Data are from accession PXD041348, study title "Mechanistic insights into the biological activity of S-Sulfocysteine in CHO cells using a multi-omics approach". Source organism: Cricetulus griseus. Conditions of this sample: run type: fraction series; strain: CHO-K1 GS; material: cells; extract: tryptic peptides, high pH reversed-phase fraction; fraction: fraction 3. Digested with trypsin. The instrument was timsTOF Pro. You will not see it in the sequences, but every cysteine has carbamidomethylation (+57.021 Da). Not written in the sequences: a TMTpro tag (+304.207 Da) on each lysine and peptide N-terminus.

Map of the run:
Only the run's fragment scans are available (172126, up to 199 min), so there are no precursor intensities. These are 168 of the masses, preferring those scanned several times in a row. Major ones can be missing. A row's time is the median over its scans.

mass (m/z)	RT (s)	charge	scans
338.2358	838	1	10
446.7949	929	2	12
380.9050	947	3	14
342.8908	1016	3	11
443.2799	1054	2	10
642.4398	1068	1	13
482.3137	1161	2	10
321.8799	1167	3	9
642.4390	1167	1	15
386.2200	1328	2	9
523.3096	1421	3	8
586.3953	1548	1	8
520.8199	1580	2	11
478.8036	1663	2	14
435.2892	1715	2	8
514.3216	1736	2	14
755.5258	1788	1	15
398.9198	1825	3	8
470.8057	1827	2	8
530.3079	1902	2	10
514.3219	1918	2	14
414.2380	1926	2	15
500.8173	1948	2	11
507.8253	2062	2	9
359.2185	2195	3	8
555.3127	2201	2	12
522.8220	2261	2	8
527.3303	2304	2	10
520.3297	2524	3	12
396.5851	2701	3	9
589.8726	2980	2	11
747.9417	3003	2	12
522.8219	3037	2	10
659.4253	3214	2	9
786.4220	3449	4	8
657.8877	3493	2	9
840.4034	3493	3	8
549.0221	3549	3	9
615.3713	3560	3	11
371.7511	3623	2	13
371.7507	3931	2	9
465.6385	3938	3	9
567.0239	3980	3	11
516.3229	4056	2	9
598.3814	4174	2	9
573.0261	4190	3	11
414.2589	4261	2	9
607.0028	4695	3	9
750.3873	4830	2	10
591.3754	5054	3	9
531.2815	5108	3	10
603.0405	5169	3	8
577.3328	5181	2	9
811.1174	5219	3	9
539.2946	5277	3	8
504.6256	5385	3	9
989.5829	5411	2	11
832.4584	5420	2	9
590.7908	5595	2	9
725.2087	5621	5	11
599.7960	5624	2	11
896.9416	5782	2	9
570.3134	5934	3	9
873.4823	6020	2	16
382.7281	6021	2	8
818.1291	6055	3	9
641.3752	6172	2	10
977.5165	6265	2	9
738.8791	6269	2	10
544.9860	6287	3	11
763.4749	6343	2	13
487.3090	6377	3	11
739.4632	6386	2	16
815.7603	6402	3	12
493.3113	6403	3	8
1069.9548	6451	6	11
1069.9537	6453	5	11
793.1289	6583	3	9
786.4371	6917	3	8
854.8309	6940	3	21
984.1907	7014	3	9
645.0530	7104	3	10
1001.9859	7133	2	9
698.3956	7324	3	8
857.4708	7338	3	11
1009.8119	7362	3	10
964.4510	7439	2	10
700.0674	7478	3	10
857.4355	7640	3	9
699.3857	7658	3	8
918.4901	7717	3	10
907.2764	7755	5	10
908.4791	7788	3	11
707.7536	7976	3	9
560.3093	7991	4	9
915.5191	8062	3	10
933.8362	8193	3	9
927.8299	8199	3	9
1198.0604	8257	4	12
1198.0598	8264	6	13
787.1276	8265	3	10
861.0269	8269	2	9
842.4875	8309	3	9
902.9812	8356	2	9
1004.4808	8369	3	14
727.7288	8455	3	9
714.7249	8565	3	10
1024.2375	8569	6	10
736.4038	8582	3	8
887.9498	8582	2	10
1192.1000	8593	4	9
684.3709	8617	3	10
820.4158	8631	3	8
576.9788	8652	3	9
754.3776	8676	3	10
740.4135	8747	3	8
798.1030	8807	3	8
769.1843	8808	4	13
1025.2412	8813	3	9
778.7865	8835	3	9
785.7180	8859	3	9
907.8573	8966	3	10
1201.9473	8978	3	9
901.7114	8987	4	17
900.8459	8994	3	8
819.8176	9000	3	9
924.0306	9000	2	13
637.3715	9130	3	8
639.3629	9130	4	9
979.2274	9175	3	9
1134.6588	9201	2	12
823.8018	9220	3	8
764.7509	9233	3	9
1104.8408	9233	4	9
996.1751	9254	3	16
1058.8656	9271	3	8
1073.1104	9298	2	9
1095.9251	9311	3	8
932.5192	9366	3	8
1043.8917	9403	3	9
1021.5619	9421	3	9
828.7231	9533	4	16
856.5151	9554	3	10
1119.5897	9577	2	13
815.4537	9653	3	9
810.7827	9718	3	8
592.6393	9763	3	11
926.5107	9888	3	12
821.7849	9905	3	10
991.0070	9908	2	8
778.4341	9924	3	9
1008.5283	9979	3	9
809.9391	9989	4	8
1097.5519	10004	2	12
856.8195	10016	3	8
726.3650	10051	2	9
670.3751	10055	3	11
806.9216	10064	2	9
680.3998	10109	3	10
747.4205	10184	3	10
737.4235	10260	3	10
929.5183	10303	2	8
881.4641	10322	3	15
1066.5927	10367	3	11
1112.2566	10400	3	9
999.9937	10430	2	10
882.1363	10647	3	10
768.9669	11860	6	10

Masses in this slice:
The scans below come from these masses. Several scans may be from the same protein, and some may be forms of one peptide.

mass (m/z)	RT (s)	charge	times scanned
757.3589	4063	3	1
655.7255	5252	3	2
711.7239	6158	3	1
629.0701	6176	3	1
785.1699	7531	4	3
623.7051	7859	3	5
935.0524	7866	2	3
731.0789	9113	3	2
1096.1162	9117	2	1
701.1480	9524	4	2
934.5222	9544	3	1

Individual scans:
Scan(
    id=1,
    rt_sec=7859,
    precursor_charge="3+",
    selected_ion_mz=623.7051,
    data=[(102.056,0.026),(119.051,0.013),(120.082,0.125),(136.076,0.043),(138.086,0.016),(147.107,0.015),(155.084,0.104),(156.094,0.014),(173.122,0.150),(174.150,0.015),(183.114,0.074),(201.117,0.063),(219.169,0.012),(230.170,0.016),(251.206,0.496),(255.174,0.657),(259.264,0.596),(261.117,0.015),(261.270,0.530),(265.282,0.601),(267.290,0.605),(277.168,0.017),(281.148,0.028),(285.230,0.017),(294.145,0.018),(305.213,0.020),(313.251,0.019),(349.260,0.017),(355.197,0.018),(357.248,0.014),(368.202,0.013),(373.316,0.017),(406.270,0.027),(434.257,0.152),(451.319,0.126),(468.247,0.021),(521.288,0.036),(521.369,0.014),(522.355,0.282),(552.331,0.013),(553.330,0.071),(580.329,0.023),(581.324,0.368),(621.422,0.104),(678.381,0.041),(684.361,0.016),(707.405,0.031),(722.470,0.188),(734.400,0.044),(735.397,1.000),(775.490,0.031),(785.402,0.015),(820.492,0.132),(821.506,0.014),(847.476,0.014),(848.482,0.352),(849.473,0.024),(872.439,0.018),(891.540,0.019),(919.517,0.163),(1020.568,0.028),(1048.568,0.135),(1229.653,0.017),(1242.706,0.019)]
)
Peptide: EFPGLAEVTVAK
Match confidence: 0.99
Other possibilities: n/a
Labelled peaks: 451.319 = y1, 522.355 = y2, 621.422 = y3, 722.470 = y4, 434.257 = b1, 581.324 = b2, 678.381 = b3, 735.397 = b4, 848.482 = b5, 919.517 = b6, 1048.568 = b7, 553.330 = a2, 707.405 = a4, 820.492 = a5, 1020.568 = a7, 468.247 = PGLAE internal, 102.056 = imm(E), 120.082 = imm(F), 305.213 = tag ion

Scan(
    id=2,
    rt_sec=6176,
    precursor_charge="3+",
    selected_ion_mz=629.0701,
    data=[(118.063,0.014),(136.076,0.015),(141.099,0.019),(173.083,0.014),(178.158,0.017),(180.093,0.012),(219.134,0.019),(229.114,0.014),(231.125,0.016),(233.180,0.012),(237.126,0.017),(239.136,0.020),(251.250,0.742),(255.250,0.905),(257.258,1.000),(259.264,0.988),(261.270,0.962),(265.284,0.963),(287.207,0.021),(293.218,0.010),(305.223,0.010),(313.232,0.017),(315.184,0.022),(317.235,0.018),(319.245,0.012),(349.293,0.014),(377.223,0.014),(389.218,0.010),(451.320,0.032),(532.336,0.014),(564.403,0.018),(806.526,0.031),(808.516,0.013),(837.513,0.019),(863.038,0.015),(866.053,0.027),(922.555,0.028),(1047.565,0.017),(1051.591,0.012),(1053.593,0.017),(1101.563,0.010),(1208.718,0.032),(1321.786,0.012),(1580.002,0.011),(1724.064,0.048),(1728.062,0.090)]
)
Peptide: GGLKDELLK
Match confidence: 0.75
Other possibilities: DARKEILK (prob. 0.15)
More than one peptide fits the precursor and some of the fragments.
Labelled peaks for the first candidate: 451.320 = y1, 564.403 = y2, 806.526 = y4, 532.336 = b3, 1208.718 = b6, 1321.786 = b7

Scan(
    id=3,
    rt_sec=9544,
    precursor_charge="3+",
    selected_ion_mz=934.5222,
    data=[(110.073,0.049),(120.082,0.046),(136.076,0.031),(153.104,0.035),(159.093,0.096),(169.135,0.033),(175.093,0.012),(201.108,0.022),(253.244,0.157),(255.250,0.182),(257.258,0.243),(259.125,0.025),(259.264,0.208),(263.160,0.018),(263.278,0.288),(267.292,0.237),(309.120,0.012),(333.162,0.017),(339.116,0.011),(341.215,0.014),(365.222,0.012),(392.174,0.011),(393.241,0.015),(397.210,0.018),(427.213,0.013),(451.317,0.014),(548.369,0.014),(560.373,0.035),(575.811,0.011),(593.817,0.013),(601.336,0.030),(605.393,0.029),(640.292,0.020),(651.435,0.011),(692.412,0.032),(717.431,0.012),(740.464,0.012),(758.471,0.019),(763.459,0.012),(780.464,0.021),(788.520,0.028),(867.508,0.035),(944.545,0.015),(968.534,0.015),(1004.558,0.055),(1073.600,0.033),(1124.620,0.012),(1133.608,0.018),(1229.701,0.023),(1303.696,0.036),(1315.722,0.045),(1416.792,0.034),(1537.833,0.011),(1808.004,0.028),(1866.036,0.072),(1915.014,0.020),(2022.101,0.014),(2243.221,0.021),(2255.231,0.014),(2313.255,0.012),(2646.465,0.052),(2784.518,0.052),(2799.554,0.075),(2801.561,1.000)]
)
Peptide: ALAPTWEQLALGLEHSETVK
Match confidence: 0.90
Other possibilities: n/a
Labelled peaks: 451.317 = y1, 651.435 = y3, 780.464 = y4, 867.508 = y5, 1004.558 = y6, 1133.608 = y7, 1303.696 = y9, 1416.792 = y10, 2313.255 = y18, 560.373 = b3, 758.471 = b5, 944.545 = b6, 1073.600 = b7, 2022.101 = b16, 763.459 = y4-NH3, 740.464 = b5-H2O, 2801.561 = precursor, 110.073 = imm(H), 159.093 = imm(W)

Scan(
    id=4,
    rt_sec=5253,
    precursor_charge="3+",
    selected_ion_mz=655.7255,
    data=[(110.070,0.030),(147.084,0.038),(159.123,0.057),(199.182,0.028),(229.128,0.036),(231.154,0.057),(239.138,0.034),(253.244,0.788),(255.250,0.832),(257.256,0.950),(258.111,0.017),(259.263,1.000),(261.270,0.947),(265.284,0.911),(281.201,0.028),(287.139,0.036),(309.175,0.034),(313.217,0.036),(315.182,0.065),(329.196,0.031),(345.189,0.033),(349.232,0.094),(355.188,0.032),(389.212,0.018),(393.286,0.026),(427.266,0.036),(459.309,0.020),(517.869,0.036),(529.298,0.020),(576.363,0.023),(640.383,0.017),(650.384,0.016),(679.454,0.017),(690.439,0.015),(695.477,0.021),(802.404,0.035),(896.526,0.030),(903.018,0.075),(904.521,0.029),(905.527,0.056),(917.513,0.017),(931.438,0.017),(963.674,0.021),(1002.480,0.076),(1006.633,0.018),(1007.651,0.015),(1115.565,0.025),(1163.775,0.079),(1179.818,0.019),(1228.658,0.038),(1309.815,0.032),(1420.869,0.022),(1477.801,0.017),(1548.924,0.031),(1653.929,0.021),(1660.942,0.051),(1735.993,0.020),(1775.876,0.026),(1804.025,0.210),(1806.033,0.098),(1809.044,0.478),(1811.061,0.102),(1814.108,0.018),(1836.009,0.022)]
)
Peptide: KLLAEQEQLER
Match confidence: 0.90
Other possibilities: n/a
Labelled peaks: 802.404 = y6, 931.438 = y7, 1002.480 = y8, 1115.565 = y9, 1228.658 = y10, 963.674 = b3, 517.869 = b4++, 1163.775 = b5, 1420.869 = b7, 1548.924 = b8, 287.139 = y2-NH3

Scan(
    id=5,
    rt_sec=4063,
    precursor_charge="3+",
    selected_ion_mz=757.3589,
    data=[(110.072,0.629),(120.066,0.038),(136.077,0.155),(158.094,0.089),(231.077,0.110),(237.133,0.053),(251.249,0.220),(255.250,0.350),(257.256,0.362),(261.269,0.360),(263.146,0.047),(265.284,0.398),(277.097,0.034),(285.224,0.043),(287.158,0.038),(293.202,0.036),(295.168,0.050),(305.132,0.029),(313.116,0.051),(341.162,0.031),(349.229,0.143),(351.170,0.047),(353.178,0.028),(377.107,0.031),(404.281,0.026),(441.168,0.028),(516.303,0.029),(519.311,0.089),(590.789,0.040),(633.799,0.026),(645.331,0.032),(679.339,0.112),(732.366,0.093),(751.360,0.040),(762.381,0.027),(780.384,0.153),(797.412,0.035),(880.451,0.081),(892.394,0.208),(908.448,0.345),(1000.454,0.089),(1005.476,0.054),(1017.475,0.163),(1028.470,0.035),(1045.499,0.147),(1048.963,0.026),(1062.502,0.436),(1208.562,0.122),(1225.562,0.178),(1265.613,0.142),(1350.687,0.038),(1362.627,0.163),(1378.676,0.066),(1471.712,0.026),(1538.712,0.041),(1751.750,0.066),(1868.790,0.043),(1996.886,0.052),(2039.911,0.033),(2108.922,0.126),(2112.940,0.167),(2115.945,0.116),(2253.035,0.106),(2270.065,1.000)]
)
Peptide: VDCTQHYGLCSENQVR
Match confidence: 0.99
Other possibilities: n/a
Labelled peaks: 645.331 = y5, 732.366 = y6, 892.394 = y7, 1005.476 = y8, 1062.502 = y9, 1225.562 = y10, 1362.627 = y11, 1751.750 = y14, 404.281 = b1, 519.311 = b2, 679.339 = b3, 780.384 = b4, 908.448 = b5, 1045.499 = b6, 1208.562 = b7, 1265.613 = b8, 1378.676 = b9, 1538.712 = b10, 1868.790 = b13, 1996.886 = b14, 158.094 = y1-NH3, 762.381 = b4-H2O, 1028.470 = b6-NH3, 880.451 = a5, 1350.687 = a9, 751.360 = precursor-H2O+++, 2270.065 = precursor, 110.072 = imm(H), 136.077 = imm(Y)

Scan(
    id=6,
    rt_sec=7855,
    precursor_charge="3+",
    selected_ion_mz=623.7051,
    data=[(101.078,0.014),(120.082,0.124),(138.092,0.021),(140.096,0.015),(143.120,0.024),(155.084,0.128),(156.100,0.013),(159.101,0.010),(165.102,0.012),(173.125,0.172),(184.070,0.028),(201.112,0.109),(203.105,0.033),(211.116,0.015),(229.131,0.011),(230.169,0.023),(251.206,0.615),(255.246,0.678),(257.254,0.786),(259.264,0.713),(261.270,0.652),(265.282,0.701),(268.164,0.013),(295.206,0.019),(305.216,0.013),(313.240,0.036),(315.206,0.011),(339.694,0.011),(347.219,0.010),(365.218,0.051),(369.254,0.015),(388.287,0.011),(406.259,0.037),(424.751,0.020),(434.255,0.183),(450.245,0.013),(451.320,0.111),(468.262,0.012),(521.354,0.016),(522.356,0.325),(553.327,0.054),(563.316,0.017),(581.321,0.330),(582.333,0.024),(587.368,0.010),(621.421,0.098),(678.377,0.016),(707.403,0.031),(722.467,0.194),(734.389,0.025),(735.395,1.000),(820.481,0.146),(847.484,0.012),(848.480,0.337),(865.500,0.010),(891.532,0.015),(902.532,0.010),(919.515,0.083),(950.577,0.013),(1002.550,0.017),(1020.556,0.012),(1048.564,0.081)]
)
Same precursor as scan 1 and at about the same time. Recurring here: scan 1's b4, b5, b6, b7, y1, y2, y3 and y4.
Peptide: EFPGLAEVTVAK
Match confidence: 0.99
Other possibilities: n/a
Labelled peaks: 451.320 = y1, 522.356 = y2, 621.421 = y3, 722.467 = y4, 950.577 = y6, 434.255 = b1, 581.321 = b2, 678.377 = b3, 735.395 = b4, 848.480 = b5, 919.515 = b6, 1048.564 = b7, 563.316 = b2-H2O, 406.259 = a1, 553.327 = a2, 707.403 = a4, 820.481 = a5, 1020.556 = a7, 268.164 = PGL internal, 120.082 = imm(F)

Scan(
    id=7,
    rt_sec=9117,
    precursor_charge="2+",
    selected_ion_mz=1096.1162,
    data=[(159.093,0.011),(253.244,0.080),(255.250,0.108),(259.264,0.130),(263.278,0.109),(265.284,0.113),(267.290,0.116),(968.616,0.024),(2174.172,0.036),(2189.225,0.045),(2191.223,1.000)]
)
Peptide: NFEDTIAQGITFVK
Match confidence: 0.60
Other possibilities: another sequence or form (prob. 0.40)
Labelled peaks: 968.616 = y6, 2191.223 = precursor

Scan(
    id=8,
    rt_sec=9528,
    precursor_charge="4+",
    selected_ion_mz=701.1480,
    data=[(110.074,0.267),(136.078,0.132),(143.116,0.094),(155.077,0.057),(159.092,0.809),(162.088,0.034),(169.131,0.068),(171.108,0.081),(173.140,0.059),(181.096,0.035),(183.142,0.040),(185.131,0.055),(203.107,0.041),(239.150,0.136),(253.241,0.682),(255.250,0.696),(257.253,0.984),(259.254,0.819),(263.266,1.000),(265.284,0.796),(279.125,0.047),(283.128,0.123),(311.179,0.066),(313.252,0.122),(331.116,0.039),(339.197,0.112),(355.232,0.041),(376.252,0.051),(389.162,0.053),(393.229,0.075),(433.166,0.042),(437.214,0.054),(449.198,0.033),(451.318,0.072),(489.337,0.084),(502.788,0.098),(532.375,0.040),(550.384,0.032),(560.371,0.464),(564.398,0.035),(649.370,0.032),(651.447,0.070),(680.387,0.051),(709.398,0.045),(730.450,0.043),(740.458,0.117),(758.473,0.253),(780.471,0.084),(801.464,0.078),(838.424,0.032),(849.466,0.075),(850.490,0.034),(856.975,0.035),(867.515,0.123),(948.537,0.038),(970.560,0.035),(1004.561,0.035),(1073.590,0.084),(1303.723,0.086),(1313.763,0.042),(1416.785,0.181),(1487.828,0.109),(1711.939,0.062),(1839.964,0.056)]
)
Same neutral mass as scan 3, in a different charge state and at about the same time. Shared peaks include scan 3's b7, y1, y3, y4, y5, y6, y9 and y10.
Peptide: ALAPTWEQLALGLEHSETVK
Match confidence: 0.99
Other possibilities: n/a
Labelled peaks: 451.318 = y1, 550.384 = y2, 651.447 = y3, 780.471 = y4, 867.515 = y5, 1004.561 = y6, 502.788 = y6++, 1303.723 = y9, 1416.785 = y10, 1487.828 = y11, 376.252 = b1, 489.337 = b2, 560.371 = b3, 758.473 = b5, 1073.590 = b7, 850.490 = y5-NH3, 1711.939 = y13-NH3, 740.458 = b5-H2O, 532.375 = a3, 355.232 = LALG internal, 437.214 = GLEH internal, 110.074 = imm(H), 159.092 = imm(W)

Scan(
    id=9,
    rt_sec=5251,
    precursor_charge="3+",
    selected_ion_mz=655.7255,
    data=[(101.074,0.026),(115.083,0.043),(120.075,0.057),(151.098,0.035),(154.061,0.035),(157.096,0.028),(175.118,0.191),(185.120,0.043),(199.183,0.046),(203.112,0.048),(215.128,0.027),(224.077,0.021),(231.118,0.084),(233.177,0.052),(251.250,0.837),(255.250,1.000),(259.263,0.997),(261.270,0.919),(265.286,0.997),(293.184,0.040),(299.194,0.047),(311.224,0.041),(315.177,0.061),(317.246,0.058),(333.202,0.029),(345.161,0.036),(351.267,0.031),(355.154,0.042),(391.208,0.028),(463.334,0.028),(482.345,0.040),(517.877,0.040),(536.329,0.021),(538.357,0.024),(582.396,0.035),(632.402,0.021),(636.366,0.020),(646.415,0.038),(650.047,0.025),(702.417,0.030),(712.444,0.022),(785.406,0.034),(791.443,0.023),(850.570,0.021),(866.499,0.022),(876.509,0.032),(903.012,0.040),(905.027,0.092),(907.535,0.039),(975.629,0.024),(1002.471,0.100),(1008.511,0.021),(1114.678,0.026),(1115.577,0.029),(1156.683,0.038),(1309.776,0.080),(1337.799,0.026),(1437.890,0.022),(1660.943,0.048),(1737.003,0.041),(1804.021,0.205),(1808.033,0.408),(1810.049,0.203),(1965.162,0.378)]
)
Peptide: KLLAEQEQLER
Match confidence: 0.90
Other possibilities: n/a
Labelled peaks: 175.118 = y1, 1002.471 = y8, 1115.577 = y9, 482.345 = b3++, 582.396 = b5++, 646.415 = b6++, 702.417 = b7-NH3++, 650.047 = precursor-NH3+++, 1965.162 = precursor

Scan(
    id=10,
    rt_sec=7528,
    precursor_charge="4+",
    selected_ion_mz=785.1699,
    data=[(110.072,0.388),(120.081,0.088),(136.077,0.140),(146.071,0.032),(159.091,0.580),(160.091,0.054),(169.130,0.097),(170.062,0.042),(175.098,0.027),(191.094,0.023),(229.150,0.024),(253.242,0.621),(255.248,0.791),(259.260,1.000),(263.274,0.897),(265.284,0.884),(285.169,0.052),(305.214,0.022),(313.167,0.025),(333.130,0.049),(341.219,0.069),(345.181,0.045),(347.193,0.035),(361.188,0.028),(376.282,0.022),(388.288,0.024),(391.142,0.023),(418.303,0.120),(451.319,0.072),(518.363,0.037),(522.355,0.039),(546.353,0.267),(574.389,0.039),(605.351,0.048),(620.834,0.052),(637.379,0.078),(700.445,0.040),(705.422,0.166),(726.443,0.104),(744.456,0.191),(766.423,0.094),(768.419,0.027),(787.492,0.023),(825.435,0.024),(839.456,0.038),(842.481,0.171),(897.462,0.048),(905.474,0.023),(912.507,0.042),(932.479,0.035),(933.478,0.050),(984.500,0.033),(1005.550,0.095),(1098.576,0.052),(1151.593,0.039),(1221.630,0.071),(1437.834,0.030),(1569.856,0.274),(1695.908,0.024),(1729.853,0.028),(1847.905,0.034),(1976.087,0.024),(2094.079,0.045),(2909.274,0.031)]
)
Peptide: LQPTWNDLGDKYNSMEDAK
Match confidence: 0.99
Other possibilities: n/a
Labelled peaks: 451.319 = y1, 522.355 = y2, 637.379 = y3, 766.423 = y4, 897.462 = y5, 984.500 = y6, 933.478 = y11++, 2094.079 = y13, 418.303 = b1, 546.353 = b2, 744.456 = b4, 726.443 = b4-H2O, 518.363 = a2, 605.351 = GDK internal, 768.419 = GDKY internal, 825.435 = DKYN internal, 136.077 = imm(Y), 159.091 = imm(W), 305.214 = tag ion

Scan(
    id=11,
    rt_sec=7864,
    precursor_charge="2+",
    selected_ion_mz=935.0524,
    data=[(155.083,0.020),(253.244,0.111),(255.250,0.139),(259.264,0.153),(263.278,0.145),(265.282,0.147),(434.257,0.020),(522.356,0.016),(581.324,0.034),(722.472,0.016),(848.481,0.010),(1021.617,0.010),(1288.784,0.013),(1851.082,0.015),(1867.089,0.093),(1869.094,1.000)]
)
Same neutral mass as scan 1, at another charge and at about the same time. Recurring here: that scan's b1, b2, b5, y2 and y4.
Peptide: EFPGLAEVTVAK
Match confidence: 0.90
Other possibilities: n/a
Labelled peaks: 522.356 = y2, 722.472 = y4, 1021.617 = y7, 1288.784 = y10, 434.257 = b1, 581.324 = b2, 848.481 = b5, 1869.094 = precursor

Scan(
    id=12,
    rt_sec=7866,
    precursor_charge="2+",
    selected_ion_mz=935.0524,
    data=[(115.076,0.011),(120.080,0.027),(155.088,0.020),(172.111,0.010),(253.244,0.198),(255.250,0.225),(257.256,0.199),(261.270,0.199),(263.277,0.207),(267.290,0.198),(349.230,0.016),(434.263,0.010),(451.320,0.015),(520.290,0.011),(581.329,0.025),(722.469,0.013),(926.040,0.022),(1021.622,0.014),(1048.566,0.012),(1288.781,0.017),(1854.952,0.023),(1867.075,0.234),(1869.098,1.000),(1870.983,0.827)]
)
Same precursor as scan 11 and at about the same time. Recurring here: that scan's b2, y4, y7 and y10.
Peptide: EFPGLAEVTVAK
Match confidence: 0.90
Other possibilities: n/a
Labelled peaks: 451.320 = y1, 722.469 = y4, 1021.622 = y7, 1288.781 = y10, 581.329 = b2, 1048.566 = b7, 926.040 = precursor-H2O++, 1869.098 = precursor, 120.080 = imm(F)

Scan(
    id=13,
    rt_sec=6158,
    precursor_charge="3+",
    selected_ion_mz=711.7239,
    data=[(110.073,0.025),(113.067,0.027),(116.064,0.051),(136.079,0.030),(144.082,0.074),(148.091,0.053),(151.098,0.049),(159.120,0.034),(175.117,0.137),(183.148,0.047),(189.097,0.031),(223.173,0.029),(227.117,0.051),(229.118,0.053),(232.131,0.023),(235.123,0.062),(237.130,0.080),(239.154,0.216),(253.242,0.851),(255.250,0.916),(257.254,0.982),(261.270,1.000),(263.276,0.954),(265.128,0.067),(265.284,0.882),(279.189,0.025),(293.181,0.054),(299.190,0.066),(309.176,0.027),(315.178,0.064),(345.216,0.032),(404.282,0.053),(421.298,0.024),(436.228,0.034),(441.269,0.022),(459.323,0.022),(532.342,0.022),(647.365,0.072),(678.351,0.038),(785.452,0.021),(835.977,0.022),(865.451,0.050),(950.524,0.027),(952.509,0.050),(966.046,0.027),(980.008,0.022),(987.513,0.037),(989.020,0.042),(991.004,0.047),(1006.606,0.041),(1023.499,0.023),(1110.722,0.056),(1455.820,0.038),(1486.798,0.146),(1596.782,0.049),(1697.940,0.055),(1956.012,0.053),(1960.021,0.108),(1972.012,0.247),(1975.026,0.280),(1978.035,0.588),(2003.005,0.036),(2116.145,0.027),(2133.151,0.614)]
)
Peptide: VQDNFDKIEFNR
Match confidence: 0.90
Other possibilities: n/a
Labelled peaks: 175.117 = y1, 436.228 = y3, 678.351 = y5, 1486.798 = y9, 865.451 = y11++, 404.282 = b1, 532.342 = b2, 647.365 = b3, 1023.499 = b6, 1455.820 = b7, 1697.940 = b9, 980.008 = b11++, 2133.151 = precursor

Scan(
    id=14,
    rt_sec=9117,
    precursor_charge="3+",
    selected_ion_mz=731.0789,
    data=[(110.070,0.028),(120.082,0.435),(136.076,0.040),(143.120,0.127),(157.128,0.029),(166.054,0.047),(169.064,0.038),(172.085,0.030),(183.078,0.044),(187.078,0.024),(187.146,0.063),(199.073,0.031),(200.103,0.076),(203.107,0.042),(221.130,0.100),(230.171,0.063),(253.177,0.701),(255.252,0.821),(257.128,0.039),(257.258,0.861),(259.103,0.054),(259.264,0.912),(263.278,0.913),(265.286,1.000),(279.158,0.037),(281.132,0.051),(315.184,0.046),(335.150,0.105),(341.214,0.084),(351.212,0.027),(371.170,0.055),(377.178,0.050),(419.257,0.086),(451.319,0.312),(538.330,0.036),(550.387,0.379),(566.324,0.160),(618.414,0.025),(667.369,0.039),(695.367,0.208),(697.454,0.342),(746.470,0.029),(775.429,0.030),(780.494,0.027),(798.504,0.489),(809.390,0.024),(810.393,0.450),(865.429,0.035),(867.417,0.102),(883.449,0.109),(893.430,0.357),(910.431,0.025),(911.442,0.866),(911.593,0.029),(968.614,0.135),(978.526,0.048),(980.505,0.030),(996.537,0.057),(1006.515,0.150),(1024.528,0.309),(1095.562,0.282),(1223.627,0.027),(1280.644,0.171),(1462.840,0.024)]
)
Peptide: NFEDTIAQGITFVK
Match confidence: 0.99
Other possibilities: n/a
Labelled peaks: 451.319 = y1, 550.387 = y2, 697.454 = y3, 798.504 = y4, 911.593 = y5, 968.614 = y6, 419.257 = b1, 566.324 = b2, 695.367 = b3, 810.393 = b4, 911.442 = b5, 1024.528 = b6, 1095.562 = b7, 1223.627 = b8, 1280.644 = b9, 780.494 = y4-H2O, 893.430 = b5-H2O, 1006.515 = b6-H2O, 538.330 = a2, 667.369 = a3, 883.449 = a5, 996.537 = a6, 200.103 = AQ internal, 120.082 = imm(F)

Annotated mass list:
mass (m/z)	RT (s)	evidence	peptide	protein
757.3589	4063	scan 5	VDCTQHYGLCSENQVR	Txndc5
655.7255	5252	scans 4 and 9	KLLAEQEQLER	Swap70
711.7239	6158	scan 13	VQDNFDKIEFNR	Swap70
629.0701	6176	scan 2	GGLKDELLK (uncertain)	Swap70, if the peptide is right
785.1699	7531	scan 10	LQPTWNDLGDKYNSMEDAK	Txndc5
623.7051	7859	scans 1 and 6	EFPGLAEVTVAK	Txndc5
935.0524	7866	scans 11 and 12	EFPGLAEVTVAK	Txndc5
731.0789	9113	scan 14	NFEDTIAQGITFVK	Txndc5
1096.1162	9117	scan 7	NFEDTIAQGITFVK (uncertain)	Txndc5, if the peptide is right
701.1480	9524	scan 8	ALAPTWEQLALGLEHSETVK	Txndc5
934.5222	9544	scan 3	ALAPTWEQLALGLEHSETVK	Txndc5

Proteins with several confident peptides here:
- Scans 1, 3, 5, 6, 8, 10, 11, 12 and 14: 5 peptides of Thioredoxin domain-containing protein 5 (Txndc5, A0A8C2N4D5). These scans cover residues 81-99, 208-227, 231-246, 316-329 and 352-363 of its 417 residues. Scan 7 may belong here too.
- Scans 4, 9 and 13: 2 peptides of Switch-associated protein 70 (Swap70, G3I801). These scans cover residues 81-92 and 329-339 of its 585 residues. Scan 2 may belong here too.